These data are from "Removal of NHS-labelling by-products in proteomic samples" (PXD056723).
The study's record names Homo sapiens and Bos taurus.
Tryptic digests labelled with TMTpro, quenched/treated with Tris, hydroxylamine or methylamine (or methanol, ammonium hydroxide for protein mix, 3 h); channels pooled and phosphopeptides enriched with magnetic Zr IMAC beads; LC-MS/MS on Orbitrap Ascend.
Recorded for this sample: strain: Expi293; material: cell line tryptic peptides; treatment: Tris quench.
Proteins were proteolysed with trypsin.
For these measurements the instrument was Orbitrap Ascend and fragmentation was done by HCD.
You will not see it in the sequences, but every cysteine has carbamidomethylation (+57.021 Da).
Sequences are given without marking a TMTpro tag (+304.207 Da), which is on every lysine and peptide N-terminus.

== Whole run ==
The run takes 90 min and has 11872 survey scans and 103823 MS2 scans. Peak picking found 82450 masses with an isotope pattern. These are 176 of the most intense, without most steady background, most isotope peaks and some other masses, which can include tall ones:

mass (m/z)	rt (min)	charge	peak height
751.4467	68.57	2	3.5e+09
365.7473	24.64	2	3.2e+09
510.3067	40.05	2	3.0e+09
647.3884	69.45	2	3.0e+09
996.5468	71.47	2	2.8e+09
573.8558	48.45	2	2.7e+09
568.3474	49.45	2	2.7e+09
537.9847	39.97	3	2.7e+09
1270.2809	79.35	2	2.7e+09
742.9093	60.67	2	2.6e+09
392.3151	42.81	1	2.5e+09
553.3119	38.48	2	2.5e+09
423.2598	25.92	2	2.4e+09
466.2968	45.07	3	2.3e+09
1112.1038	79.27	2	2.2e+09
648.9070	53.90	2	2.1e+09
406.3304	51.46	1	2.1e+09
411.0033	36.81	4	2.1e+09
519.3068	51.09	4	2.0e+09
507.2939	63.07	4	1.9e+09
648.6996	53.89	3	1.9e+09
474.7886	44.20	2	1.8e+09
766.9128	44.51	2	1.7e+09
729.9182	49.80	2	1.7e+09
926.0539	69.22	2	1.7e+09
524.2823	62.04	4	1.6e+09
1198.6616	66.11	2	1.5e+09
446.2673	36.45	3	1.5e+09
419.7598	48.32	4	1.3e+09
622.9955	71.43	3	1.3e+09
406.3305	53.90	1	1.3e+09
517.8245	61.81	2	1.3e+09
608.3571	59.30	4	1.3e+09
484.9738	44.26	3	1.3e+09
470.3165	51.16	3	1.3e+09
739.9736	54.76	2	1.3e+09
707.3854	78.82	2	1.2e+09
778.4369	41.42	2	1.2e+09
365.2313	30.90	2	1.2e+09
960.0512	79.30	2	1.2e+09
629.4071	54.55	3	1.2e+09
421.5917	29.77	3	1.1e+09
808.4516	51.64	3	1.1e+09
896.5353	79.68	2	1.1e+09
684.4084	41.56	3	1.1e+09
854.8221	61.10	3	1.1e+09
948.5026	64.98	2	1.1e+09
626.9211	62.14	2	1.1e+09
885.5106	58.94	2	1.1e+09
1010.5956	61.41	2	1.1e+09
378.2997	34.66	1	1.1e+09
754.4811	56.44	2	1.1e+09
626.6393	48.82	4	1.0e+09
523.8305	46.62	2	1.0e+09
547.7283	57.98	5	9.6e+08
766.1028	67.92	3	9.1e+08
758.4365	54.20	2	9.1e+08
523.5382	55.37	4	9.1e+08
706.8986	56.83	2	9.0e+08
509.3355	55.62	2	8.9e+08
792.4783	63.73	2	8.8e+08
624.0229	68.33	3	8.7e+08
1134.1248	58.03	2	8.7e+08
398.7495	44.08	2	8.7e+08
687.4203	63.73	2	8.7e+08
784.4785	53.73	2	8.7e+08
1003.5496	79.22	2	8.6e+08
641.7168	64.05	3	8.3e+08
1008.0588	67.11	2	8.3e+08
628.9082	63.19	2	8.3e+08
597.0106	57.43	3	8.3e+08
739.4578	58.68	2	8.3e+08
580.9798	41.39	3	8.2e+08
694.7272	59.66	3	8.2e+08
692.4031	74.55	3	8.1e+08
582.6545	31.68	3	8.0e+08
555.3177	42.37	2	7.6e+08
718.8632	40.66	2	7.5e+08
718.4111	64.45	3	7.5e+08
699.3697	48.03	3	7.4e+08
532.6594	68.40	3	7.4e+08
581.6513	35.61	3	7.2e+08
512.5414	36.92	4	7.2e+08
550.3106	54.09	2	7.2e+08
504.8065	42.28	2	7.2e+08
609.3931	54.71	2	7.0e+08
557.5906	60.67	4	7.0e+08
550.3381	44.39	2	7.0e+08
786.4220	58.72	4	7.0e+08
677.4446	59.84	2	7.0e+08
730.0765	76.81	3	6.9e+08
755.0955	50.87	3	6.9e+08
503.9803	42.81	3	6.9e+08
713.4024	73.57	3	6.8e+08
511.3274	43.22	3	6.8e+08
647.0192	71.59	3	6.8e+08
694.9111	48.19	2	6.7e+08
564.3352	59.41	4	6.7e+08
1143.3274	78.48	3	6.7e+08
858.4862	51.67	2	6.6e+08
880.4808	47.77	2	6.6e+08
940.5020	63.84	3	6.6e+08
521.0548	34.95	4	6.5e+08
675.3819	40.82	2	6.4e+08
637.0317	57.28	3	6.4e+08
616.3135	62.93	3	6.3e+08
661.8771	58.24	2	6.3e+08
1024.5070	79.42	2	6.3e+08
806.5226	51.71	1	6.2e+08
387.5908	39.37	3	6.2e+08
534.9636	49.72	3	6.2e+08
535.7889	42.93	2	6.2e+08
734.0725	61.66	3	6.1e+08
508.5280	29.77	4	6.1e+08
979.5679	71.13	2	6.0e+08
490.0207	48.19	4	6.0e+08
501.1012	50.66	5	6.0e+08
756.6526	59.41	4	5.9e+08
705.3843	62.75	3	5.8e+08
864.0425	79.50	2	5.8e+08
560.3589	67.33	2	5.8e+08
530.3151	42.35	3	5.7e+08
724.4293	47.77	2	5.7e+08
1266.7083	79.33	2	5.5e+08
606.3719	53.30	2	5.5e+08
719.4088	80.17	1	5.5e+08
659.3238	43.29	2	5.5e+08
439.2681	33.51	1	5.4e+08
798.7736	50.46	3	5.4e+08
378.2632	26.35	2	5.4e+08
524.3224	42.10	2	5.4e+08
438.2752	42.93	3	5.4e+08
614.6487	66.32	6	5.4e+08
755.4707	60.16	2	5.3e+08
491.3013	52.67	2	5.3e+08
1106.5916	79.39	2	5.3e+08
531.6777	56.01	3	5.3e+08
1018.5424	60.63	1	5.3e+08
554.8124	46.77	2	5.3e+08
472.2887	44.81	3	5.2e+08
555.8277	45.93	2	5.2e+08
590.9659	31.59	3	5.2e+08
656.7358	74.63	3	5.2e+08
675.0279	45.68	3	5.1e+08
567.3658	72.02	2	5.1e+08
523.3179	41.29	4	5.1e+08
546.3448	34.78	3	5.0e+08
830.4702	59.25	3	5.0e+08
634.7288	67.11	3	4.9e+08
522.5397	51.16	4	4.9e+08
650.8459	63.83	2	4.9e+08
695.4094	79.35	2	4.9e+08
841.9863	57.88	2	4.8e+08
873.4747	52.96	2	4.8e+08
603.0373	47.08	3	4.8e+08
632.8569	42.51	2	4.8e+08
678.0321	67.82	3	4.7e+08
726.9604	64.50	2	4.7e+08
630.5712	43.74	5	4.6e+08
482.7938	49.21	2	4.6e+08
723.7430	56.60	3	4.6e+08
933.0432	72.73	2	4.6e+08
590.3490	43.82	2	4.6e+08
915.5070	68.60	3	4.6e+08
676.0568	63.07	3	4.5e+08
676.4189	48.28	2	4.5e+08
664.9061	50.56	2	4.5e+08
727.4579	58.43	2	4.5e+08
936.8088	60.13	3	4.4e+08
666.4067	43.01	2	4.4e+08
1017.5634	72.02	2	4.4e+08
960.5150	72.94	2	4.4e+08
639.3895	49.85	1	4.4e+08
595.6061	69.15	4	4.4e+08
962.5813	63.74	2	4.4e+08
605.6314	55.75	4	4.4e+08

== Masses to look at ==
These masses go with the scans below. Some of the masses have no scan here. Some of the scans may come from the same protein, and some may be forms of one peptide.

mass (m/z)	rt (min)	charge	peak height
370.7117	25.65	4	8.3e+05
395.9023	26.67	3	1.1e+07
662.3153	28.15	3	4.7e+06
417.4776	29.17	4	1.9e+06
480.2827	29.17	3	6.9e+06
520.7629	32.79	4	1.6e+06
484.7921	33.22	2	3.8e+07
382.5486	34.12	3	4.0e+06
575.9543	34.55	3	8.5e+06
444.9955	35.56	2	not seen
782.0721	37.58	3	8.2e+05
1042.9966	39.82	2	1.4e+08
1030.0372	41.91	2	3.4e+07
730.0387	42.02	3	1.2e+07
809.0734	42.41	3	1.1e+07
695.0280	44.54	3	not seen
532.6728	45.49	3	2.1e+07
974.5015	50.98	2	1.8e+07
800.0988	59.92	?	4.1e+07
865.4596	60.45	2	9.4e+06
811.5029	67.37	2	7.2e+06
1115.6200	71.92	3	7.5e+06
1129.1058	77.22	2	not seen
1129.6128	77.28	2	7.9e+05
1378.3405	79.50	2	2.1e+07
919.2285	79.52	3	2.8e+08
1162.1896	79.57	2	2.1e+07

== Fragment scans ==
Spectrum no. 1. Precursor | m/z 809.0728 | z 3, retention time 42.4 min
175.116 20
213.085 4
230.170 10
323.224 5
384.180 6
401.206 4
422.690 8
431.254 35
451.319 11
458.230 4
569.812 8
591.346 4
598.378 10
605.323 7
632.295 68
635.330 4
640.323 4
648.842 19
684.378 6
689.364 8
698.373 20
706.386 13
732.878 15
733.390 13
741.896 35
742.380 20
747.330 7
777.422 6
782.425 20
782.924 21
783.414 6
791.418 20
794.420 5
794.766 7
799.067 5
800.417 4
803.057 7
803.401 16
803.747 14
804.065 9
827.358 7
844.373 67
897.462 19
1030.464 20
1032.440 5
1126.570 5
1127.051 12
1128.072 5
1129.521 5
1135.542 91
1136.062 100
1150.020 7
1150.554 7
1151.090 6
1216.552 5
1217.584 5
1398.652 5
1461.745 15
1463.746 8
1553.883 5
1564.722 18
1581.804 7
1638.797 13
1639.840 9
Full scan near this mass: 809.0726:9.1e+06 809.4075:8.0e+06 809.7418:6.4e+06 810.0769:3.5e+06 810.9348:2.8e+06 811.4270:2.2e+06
Matched peaks: y1 (175.116), int(PD) (213.085), b3^2 (323.224), y3-17 (384.180), y3 (401.206), y8^2 (422.690), b5^2 (431.254), y4 (458.230), b7^2 (569.812), b8^2 (605.323), y6 (632.295), b9-17^2 (640.323), b9^2 (648.842), b10-18^2 (689.364), b10^2 (698.373), b11-18^2 (732.878), b11-17^2 (733.390), b11^2 (741.896), y7 (747.330), b12-18^2 (782.425), b12-17^2 (782.924), b12^2 (791.418), precursor-18^3 (803.057), precursor-17^3 (803.401), y8-17 (827.358), y8 (844.373), b14^2 (897.462), y10 (1030.464), y11 (1129.521), y12 (1216.552), y15 (1564.722)
Proposed sequence: ALRTDYNASVSVPDSSGPER
Conf.: 0.99

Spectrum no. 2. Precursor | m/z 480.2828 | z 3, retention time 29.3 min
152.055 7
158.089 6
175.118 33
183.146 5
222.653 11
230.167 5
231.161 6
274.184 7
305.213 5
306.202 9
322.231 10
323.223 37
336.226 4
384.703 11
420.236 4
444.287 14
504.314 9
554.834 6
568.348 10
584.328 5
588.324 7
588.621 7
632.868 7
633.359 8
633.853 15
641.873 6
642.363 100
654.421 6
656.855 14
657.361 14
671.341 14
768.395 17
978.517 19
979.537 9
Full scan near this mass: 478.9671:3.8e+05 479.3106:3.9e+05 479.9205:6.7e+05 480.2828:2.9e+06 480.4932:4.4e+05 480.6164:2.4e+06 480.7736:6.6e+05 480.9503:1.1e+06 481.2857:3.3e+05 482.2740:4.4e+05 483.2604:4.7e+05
Matched peaks: y1-17 (158.089), y1 (175.118), b1^2 (231.161), cleaved tag (305.213), b3^2 (336.226), y7^2 (384.703), b7^2 (504.314), b8^2 (568.348), b9^2 (632.868), b3-17 (654.421), y6 (671.341), y7 (768.395)
Proposed sequence: RPLPPAAQER
Conf.: 0.99

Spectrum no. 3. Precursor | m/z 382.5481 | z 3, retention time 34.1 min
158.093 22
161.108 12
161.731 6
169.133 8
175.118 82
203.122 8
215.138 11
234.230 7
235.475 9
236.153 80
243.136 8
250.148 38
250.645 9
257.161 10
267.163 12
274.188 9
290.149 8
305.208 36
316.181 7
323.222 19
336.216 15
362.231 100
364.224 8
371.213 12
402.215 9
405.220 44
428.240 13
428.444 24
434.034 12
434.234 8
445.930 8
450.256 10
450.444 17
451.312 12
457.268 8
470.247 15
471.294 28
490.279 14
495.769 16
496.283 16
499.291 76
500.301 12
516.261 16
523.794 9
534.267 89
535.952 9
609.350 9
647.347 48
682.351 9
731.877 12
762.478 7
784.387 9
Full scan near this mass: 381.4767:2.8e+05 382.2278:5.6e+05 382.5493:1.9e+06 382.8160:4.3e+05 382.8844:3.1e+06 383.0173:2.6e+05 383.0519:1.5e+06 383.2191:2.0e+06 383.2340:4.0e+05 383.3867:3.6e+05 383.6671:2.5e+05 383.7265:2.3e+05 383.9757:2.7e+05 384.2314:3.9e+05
Matched peaks: y1-17 (158.093), y1 (175.118), b2^2 (250.148), y2-17 (257.161), y2 (274.188), b1 (362.231), b4^2 (371.213), y3 (405.220), a2 (471.294), b2 (499.291), y4-18 (516.261), y4 (534.267), y5 (647.347)
Proposed sequence: GHLEMVR
Conf.: 0.99

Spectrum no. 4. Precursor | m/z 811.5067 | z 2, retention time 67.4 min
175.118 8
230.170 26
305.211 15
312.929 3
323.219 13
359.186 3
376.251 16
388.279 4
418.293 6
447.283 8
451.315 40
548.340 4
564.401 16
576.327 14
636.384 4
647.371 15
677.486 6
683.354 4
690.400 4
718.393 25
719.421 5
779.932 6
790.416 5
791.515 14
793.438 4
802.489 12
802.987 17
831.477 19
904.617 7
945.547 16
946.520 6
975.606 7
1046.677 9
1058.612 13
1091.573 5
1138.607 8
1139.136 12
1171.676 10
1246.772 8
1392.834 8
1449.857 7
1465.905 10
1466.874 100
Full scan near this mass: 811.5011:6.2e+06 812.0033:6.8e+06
Matched peaks: cleaved tag (305.211), b1 (376.251), b2 (447.283), y1 (451.315), a3 (548.340), y2 (564.401), b3 (576.327), b4 (647.371), y3 (677.486), b5 (718.393), precursor-17^2 (802.987), b6 (831.477), y5 (904.617), b7 (945.547), y7 (1046.677), b8 (1058.612), y9 (1246.772)
Proposed sequence: AAEAAINILK
Conf.: 0.99

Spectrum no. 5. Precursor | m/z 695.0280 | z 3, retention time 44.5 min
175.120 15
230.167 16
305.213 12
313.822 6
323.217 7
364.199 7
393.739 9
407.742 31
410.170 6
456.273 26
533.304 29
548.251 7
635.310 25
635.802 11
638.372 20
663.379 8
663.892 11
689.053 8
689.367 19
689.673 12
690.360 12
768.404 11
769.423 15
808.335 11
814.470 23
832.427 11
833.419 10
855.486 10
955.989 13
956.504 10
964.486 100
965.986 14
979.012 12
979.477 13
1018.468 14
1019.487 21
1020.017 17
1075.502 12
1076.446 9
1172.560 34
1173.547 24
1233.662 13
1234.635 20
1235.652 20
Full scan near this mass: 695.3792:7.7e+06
Matched peaks: y1 (175.120), cleaved tag (305.213), b6^2 (407.742), b7^2 (456.273), b9^2 (533.304), y5 (548.251), y12^2 (635.310), b11^2 (638.372), precursor-17^3 (689.367), b13^2 (768.404), y7 (808.335), b6 (814.470), b14^2 (832.427), y9 (1018.468), y10 (1075.502), y11 (1172.560)
Proposed sequence: R(+28.03)GGPGGPPGPLMEQMGGR
Conf.: 0.35

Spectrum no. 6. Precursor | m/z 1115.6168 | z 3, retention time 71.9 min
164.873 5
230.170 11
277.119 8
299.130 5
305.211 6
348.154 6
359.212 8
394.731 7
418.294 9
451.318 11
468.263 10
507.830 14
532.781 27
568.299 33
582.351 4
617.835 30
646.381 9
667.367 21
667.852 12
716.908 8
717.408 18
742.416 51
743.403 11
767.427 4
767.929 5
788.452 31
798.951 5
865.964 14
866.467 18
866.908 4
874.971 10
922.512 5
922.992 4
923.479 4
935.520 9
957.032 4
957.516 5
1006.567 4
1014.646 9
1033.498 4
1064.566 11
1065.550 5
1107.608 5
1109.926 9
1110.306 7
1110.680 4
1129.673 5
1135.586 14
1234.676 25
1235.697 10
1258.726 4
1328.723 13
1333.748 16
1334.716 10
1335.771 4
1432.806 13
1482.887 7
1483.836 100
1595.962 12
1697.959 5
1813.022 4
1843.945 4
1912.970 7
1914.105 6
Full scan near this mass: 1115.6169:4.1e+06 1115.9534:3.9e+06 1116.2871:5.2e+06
Matched peaks: int(FE) (277.119), cleaved tag (305.211), int(AFE) (348.154), b1 (418.294), y1 (451.318), y3^2 (507.830), y2 (582.351), b3 (646.381), b4 (717.408), y7^2 (742.416), b5 (788.452), y8^2 (798.951), b6 (935.520), y11^2 (957.032), y12^2 (1006.567), y3 (1014.646), b7 (1064.566), a8 (1107.608), precursor-17^3 (1109.926), y4 (1129.673), b8 (1135.586), b9 (1234.676), y5 (1258.726), b10 (1333.748), b11 (1432.806), y7 (1483.836), y9 (1697.959)
Proposed sequence: INNAAFEAVVVTNTIPQEDKMK
Conf.: 0.99

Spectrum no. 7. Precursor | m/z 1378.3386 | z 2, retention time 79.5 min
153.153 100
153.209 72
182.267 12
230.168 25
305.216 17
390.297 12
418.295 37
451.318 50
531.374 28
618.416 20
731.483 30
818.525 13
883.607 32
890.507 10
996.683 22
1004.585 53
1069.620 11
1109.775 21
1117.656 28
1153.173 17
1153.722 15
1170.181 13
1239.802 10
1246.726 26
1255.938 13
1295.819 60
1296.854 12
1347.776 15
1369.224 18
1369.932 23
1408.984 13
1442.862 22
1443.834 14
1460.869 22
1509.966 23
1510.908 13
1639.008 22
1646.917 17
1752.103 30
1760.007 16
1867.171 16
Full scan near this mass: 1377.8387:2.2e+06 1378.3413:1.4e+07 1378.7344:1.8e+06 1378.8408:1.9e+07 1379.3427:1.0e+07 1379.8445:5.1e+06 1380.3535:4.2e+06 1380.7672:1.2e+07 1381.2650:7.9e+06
Matched peaks: a1 (390.297), b1 (418.295), y1 (451.318), b2 (531.374), b3 (618.416), b4 (731.483), b5 (818.525), y2 (883.607), y3 (996.683), b7 (1004.585), y4 (1109.775), b8 (1117.656), b16^2 (1153.173), b9 (1246.726), b10 (1347.776), b11-18 (1442.862), b11 (1460.869), y8 (1509.966), y9 (1639.008), b13 (1646.917), y10 (1752.103), b14 (1760.007), y11 (1867.171)
Proposed sequence: ILSISADIETIGEILKK
Conf.: 0.99

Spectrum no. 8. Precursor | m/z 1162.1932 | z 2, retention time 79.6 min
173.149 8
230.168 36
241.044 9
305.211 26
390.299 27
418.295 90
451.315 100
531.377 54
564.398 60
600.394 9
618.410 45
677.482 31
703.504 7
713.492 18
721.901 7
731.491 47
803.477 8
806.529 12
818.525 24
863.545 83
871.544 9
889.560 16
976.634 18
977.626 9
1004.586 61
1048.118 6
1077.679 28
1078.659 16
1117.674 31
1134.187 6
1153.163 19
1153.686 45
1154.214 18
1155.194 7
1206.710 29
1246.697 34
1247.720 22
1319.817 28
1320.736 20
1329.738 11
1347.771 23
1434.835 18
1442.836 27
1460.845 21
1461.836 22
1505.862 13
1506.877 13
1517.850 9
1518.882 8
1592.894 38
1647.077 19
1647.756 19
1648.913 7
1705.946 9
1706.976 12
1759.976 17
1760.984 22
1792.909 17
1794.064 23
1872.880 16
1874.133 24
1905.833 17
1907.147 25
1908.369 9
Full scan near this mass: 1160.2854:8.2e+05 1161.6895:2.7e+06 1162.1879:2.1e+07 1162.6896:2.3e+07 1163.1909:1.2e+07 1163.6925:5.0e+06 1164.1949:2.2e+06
Against scan 7, the neutral mass is about 432.29 Da lighter. Recurring here: scan 7's b4, b5, b7, b8, b10, b11, b14 and y1. Moved by the same mass: scan 7's y3 to 564.398 (y2 here), y4 to 677.482 (y3 here), y8 to 1077.679 (y7 here), y9 to 1206.710 (y8 here), y10 to 1319.817 (y9 here).
Matched peaks: cleaved tag (305.211), a1 (390.299), b1 (418.295), y1 (451.315), b2 (531.377), y2 (564.398), b3-18 (600.394), b3 (618.410), y3 (677.482), b4-18 (713.492), b4 (731.491), y4 (806.529), b5 (818.525), y5 (863.545), b6-18 (871.544), b6 (889.560), y6 (976.634), b7 (1004.586), y7 (1077.679), b8 (1117.674), precursor-17^2 (1153.686), y8 (1206.710), b9 (1246.697), y9 (1319.817), b10-18 (1329.738), b10 (1347.771), y10 (1434.835), b11-18 (1442.836), b11 (1460.845), y11 (1505.862), y11 iso1 (1506.877), b12 (1517.850), y12 (1592.894), b14 (1759.976), b14 iso1 (1760.984)
Proposed sequence: ILSISADIETIGEILK
Conf.: 0.99

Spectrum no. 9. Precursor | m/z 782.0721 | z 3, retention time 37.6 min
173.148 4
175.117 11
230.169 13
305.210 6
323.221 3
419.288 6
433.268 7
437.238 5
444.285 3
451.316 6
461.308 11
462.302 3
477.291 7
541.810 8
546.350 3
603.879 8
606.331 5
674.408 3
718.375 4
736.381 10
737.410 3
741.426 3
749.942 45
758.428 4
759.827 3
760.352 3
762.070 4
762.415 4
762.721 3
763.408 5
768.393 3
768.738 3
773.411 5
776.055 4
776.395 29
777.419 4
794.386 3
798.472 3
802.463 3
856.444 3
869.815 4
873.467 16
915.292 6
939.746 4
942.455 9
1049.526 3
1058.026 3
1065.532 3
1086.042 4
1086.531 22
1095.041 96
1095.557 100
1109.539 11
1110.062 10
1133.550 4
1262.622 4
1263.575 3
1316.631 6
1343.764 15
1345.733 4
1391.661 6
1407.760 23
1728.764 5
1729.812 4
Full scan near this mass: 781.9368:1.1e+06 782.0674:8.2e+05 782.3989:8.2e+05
Matched peaks: y1 (175.117), cleaved tag (305.210), b5^2 (437.238), b1 (461.308), y5^2 (477.291), y6^2 (541.810), y7^2 (606.331), y9^2 (736.381), b4-17 (741.426), b4 (758.428), b10^2 (760.352), precursor-18^3 (776.055), precursor-17^3 (776.395), b5-17 (856.444), b5 (873.467), y13^2 (942.455), b7 (1133.550), b8 (1262.622), b9 (1391.661)
Proposed sequence: RPAEDMEEEQAFKR
Conf.: 0.99

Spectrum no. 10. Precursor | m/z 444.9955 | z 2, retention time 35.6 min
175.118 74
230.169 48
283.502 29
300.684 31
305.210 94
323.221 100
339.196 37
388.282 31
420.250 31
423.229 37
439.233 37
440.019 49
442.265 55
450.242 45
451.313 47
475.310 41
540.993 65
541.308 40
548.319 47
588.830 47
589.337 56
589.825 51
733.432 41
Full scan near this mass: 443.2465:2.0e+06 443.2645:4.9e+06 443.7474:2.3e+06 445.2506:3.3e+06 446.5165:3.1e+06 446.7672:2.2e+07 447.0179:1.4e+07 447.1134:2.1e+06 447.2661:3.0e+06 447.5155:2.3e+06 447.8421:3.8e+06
Matched peaks: none made
Proposed sequence: unidentified

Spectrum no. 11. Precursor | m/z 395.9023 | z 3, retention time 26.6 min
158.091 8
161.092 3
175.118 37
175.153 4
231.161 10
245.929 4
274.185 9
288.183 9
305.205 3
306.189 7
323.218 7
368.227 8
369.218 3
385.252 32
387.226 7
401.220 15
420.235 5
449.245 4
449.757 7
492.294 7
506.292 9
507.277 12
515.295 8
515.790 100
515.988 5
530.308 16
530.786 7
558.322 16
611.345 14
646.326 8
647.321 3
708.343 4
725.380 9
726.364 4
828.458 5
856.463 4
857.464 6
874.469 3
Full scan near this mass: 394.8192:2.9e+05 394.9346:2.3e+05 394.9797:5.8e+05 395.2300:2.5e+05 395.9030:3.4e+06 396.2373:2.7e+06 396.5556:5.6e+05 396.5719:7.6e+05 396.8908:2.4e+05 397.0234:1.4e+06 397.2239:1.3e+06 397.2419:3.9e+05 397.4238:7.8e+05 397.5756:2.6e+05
Matched peaks: y1-17 (158.091), y1 (175.118), b1^2 (231.161), b2^2 (288.183), y3-17 (368.227), y3 (385.252), b4^2 (401.220), b5^2 (449.757), b6^2 (506.292), b2-17 (558.322), y5 (611.345), y6 (725.380)
Proposed sequence: RNPEPLR
Conf.: 0.99

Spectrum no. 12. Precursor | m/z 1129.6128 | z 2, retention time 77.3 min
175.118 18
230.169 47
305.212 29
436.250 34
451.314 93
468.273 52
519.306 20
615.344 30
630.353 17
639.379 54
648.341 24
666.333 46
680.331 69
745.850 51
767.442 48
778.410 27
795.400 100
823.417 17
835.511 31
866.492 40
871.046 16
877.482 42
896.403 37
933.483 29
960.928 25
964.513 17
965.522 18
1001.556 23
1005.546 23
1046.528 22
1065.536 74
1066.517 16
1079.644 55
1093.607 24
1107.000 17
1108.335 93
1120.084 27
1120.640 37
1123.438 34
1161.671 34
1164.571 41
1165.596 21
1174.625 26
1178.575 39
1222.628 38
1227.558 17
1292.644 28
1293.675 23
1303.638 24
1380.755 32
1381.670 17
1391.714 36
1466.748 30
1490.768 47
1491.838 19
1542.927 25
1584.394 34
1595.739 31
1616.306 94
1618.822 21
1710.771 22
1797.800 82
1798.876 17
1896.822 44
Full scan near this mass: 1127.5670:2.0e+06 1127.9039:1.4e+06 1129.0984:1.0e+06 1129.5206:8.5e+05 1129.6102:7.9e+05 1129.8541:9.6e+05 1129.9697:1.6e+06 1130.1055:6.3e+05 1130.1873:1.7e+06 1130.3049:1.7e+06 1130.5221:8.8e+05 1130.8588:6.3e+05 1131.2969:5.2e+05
Matched peaks: cleaved tag (305.212), y1 (451.314), b1 (468.273), b2 (615.344), y3 (639.379), y4 (767.442), b3 (778.410), y5 (866.492), b4 (877.482), b5 (964.513), b5 iso1 (965.522), b7 (1164.571), b8 (1292.644), y10 (1380.755), b9 (1391.714), b10 (1490.768), b11 (1618.822)
Proposed sequence: YFYVSAEQVVQGMK isolated at M+1
Conf.: 0.90

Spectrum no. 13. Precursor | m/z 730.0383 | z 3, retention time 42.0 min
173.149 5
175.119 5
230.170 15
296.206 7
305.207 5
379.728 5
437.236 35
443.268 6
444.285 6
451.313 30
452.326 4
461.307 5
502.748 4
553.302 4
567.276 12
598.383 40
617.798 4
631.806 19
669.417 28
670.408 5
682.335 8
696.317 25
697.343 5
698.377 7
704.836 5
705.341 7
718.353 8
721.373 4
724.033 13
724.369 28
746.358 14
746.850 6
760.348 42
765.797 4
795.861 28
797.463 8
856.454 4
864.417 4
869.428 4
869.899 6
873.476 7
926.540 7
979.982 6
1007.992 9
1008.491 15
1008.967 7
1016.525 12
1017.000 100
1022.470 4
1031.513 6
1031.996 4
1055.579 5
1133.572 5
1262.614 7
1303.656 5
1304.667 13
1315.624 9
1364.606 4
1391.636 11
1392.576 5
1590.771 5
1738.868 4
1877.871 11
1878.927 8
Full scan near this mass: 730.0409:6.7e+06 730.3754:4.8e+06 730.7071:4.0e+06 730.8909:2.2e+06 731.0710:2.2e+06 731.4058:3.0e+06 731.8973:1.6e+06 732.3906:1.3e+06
Against scan 9, this peptide measures about 156.10 Da lighter. Recurring here: scan 9's b1, b5, b5^2, b7, b8, b9 and b10^2. Shifted by that mass, divided by the ion's charge: that scan's y13^2 to 864.417 (y12^2 here).
Matched peaks: b4^2 (379.728), b5^2 (437.236), y1 (451.313), b1 (461.307), b6^2 (502.748), b7^2 (567.276), y2 (598.383), b8^2 (631.806), y3 (669.417), b9^2 (696.317), precursor-18^3 (724.033), precursor-17^3 (724.369), b10^2 (760.348), b11^2 (795.861), y4 (797.463), b5-17 (856.454), y12^2 (864.417), b5 (873.476), y5 (926.540), y6 (1055.579), b7 (1133.572), b8 (1262.614), y8 (1315.624), b9 (1391.636)
Proposed sequence: RPAEDMEEEQAFK
Conf.: 0.99

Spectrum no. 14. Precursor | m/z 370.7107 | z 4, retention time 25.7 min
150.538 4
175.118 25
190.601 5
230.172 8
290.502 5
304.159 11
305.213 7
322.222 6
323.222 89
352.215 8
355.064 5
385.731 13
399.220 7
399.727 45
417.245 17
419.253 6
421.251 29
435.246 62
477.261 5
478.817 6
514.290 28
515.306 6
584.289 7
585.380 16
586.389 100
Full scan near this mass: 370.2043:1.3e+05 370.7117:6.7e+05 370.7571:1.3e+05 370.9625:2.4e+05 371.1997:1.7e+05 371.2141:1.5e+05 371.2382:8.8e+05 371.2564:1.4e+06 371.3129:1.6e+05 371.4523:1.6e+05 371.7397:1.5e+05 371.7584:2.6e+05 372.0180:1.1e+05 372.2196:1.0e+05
Matched peaks: y1 (175.118), b5^3 (290.502), y2 (304.159), cleaved tag (305.213), b4^2 (399.727), y3 (417.245), b5^2 (435.246), y4 (514.290)
Proposed sequence: HRAEAPPLER
Conf.: 0.99

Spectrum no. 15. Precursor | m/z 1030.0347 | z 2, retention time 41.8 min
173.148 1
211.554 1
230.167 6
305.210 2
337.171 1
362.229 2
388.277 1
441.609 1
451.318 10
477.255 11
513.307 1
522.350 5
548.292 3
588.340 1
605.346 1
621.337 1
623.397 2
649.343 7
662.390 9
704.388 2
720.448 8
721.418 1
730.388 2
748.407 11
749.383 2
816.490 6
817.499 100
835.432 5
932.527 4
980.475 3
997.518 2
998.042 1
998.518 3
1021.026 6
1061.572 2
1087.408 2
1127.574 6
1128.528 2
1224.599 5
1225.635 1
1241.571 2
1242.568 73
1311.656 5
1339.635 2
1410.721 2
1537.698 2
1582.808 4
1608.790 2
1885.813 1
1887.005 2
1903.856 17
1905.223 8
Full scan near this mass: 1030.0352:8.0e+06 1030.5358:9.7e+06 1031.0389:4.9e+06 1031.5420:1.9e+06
Matched peaks: cleaved tag (305.210), b1 (362.229), y1 (451.318), b2 (477.255), y2 (522.350), b3 (548.292), y3 (623.397), b4 (649.343), y4 (720.448), b5-18 (730.388), b5 (748.407), y5 (817.499), b6 (835.432), y6 (932.527), b7-18 (980.475), b7 (998.518), precursor-18^2 (1021.026), y7 (1061.572), b9 (1242.568), y9 (1311.656), b10 (1339.635), y10 (1410.721), b12 (1537.698), y12 (1582.808)
Proposed sequence: GDATVSYEDPPTAK
Conf.: 0.99

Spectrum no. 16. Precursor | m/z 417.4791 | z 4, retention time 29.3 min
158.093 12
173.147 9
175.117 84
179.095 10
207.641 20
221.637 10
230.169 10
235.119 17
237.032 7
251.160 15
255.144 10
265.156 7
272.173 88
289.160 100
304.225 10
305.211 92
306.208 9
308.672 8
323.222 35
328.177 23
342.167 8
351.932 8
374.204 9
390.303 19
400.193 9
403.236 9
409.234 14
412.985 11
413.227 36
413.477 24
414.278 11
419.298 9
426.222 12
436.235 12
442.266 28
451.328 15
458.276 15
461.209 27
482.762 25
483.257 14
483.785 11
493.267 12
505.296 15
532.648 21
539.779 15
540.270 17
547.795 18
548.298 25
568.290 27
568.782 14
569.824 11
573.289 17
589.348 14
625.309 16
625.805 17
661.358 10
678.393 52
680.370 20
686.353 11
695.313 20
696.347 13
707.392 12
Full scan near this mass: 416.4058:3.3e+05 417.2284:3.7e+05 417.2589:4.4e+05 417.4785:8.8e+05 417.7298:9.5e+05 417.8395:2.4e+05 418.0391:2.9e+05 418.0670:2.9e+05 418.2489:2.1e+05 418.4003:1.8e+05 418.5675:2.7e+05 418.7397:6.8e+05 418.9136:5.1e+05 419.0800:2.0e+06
Matched peaks: y1-17 (158.093), y1 (175.117), y2 (289.160), a1 (390.303), precursor-18^4 (412.985), precursor-17^4 (413.227), precursor-17^4 iso1 (413.477), y7^2 (426.222), y4 (461.209), y8^2 (482.762), y9^2 (539.779), y10^2 (568.290), y11^2 (625.309), y11^2 iso1 (625.805), y6 (695.313)
Proposed sequence: LNGNLRPHGDNR
Conf.: 0.99

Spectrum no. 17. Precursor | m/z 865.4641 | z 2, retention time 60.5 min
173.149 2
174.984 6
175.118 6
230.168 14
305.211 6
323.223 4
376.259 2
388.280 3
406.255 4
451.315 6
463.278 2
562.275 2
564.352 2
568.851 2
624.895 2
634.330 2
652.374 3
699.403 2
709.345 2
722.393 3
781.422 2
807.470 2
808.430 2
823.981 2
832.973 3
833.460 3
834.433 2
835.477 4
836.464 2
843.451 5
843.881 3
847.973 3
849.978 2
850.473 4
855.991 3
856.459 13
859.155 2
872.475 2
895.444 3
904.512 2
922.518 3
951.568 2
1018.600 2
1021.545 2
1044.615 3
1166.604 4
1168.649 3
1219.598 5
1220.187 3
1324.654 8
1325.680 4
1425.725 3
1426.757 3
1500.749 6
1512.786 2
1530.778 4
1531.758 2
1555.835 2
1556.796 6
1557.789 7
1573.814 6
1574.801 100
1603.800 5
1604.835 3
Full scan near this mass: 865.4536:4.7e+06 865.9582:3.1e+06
Matched peaks: y1 (175.118), cleaved tag (305.211), b1 (406.255), b2 (463.278), y5 (562.275), y12^2 (634.330), y6 (709.345), b5 (722.393), b6 (835.477), precursor-18^2 (856.459), y8 (895.444), b7-18 (904.512), b7 (922.518), y11 (1166.604), b9 (1168.649), y13 (1324.654), b13 (1555.835)
Proposed sequence: TGTGTLSVFGMQAR
Conf.: 0.90

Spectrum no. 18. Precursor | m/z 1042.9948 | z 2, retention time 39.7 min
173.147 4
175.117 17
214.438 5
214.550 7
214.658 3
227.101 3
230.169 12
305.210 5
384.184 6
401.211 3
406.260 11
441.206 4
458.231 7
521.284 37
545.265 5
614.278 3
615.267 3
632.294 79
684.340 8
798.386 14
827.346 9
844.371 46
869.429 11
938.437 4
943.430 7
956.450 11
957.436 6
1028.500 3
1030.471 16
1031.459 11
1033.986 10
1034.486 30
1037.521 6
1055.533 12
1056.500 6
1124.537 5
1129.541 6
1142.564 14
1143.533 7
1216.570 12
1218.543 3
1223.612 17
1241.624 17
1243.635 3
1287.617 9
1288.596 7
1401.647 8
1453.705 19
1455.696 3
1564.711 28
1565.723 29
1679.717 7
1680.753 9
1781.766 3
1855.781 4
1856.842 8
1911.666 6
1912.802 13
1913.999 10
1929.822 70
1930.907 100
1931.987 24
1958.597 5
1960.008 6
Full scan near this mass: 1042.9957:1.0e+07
Compared with scan 1, the neutral mass is about 340.22 Da lighter. Shared peaks include scan 1's y3, y4, y6, y8, y10, y11, y12 and y15.
Matched peaks: y1 (175.117), int(PE) (227.101), cleaved tag (305.210), y3-17 (384.184), y3 (401.211), b1 (406.260), y4-17 (441.206), y4 (458.231), b2 (521.284), y5 (545.265), y6-18 (614.278), y6-17 (615.267), y6 (632.294), b3 (684.340), b4 (798.386), y8-17 (827.346), y8 (844.371), b5 (869.429), b6-18 (938.437), y9 (943.430), b6 (956.450), y10 (1030.471), precursor-18^2 (1033.986), precursor-17^2 (1034.486), b7-18 (1037.521), b7 (1055.533), b8-18 (1124.537), y11 (1129.541), b8 (1142.564), y12 (1216.570), b9-18 (1223.612), b9 (1241.624), y13 (1287.617), y14 (1401.647), b11 (1453.705), y15 (1564.711), y15 iso1 (1565.723), y16 (1679.717)
Proposed sequence: TDYNASVSVPDSSGPER
Conf.: 0.99

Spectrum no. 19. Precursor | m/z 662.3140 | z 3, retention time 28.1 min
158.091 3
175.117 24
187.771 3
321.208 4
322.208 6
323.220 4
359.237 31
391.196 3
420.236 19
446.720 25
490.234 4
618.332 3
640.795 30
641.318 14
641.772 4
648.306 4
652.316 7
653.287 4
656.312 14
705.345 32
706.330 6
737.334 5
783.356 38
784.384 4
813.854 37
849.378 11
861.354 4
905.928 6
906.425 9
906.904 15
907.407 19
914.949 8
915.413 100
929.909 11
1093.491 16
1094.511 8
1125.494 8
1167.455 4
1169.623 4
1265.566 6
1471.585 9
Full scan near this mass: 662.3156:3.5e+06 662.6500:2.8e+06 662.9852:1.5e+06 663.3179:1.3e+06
Matched peaks: y1-17 (158.091), y1 (175.117), y3 (359.237), b1 (420.236), b6^2 (446.720), b7^2 (490.234), y6 (618.332), b10^2 (640.795), precursor-18^3 (656.312), y7 (705.345), y16^2 (783.356), b14^2 (813.854), b15^2 (849.378), b16^2 (905.928), b16^2 iso1 (906.425), y9 (907.407), y11 (1093.491), y13 (1265.566)
Proposed sequence: DSGRGDSVSDSGSDALR
Conf.: 0.99

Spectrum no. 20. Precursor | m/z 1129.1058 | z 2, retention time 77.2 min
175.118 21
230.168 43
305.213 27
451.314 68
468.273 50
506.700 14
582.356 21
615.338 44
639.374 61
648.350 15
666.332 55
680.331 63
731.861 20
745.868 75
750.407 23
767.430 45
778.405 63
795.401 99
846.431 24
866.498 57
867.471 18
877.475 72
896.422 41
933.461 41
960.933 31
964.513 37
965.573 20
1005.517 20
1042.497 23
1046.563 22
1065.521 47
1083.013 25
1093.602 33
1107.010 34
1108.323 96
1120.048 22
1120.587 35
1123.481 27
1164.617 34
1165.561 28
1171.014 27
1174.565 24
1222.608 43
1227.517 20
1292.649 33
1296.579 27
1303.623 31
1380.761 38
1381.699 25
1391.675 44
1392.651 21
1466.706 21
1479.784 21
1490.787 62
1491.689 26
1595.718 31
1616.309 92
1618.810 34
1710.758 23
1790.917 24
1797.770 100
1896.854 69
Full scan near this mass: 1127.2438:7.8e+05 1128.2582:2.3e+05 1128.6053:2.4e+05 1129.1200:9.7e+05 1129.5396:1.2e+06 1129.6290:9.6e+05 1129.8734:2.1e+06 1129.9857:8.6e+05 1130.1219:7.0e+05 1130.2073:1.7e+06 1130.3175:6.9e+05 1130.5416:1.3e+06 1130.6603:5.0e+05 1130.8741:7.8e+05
Matched peaks: cleaved tag (305.213), y1 (451.314), b1 (468.273), y2 (582.356), b2 (615.338), y3 (639.374), a3 (750.407), y4 (767.430), b3 (778.405), y5 (866.498), b4 (877.475), b5 (964.513), y6 (965.573), precursor-17^2 (1120.587), b8 (1292.649), y10 (1380.761), y11 (1479.784), b10 (1490.787), b11 (1618.810)
Proposed sequence: YFYVSAEQVVQGMK
Conf.: 0.99

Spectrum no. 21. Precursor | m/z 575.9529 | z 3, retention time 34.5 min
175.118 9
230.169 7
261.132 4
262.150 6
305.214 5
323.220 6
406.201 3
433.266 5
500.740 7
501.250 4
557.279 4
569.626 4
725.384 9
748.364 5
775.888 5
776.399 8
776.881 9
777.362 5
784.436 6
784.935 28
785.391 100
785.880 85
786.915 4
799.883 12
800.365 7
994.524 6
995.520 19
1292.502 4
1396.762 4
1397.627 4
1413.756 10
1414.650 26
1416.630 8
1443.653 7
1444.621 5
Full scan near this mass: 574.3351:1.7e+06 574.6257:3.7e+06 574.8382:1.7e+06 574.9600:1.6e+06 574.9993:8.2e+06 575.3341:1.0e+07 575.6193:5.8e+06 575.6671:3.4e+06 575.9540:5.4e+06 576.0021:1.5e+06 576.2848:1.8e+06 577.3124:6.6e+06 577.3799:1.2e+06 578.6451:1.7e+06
Matched peaks: none made
Proposed sequence: no peptide assigned

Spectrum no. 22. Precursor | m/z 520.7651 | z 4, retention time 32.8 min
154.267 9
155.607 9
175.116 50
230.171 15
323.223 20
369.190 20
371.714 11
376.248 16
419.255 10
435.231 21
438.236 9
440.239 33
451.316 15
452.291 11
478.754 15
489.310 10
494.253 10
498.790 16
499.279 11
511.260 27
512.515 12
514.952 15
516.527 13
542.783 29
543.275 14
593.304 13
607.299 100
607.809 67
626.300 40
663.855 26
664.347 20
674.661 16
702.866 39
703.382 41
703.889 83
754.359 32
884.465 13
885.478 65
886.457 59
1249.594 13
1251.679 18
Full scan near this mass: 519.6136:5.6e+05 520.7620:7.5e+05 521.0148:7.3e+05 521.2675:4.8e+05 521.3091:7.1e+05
Matched peaks: y1 (175.116), y3 (369.190), b1 (376.248), b5^2 (435.231), y4 (440.239), b6^2 (478.754), y5-17 (494.253), y5 (511.260), b7^2 (542.783), b8^2 (607.299), y6 (626.300), b9^2 (663.855), y7 (754.359)
Proposed sequence: ALHDQSQELQDAAGHR
Conf.: 0.99

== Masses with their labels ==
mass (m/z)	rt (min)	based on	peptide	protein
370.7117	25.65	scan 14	HRAEAPPLER	PRKRA
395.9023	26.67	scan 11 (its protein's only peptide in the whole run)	RNPEPLR	NDUFC2 (or a close relative) (rests on one peptide)
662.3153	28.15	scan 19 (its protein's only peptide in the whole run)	DSGRGDSVSDSGSDALR	PDCD4 (rests on one peptide)
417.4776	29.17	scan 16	LNGNLRPHGDNR	GATAD2B
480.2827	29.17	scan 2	RPLPPAAQER	TYMS
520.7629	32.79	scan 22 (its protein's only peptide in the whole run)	ALHDQSQELQDAAGHR	HAUS5 (rests on one peptide)
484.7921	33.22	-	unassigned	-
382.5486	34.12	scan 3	GHLEMVR	ANKRD17
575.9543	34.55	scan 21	unassigned	-
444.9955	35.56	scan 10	unassigned	-
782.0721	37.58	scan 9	RPAEDMEEEQAFKR	HNRNPK
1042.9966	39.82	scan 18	TDYNASVSVPDSSGPER	HNRNPK
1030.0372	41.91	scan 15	GDATVSYEDPPTAK	EWSR1
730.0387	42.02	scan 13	RPAEDMEEEQAFK	HNRNPK
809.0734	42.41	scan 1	ALRTDYNASVSVPDSSGPER	HNRNPK
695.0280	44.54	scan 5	R(+28.03)GGPGGPPGPLMEQMGGR (only a guess)	EWSR1, if the peptide is right
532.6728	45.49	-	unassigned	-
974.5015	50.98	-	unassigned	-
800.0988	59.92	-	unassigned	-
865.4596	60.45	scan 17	TGTGTLSVFGMQAR	TYMS
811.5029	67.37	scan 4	AAEAAINILK	PRKRA
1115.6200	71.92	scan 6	INNAAFEAVVVTNTIPQEDKMK	PRPS2
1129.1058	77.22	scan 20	YFYVSAEQVVQGMK	TXNDC12
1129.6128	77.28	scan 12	YFYVSAEQVVQGMK isolated at M+1	TXNDC12
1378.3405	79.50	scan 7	ILSISADIETIGEILKK	HNRNPK
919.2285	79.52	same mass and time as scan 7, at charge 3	ILSISADIETIGEILKK	HNRNPK
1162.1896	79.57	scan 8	ILSISADIETIGEILK	HNRNPK

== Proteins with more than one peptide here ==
- Scans 1, 7, 8, 9, 13 and 18: 6 peptides of Heterogeneous nuclear ribonucleoprotein K (HNRNPK, P61978). These scans cover residues 22-35 and 67-103 of its 463 residues.
- Scans 2 and 17: 2 peptides of Thymidylate synthase (TYMS, P04818). These scans cover residues 11-20 and 51-64 of its 313 residues.
- Scans 4 and 14: 2 peptides of Interferon-inducible double-stranded RNA-dependent protein kinase activator A (PRKRA, O75569). These scans cover residues 6-15 and 91-100 of its 313 residues.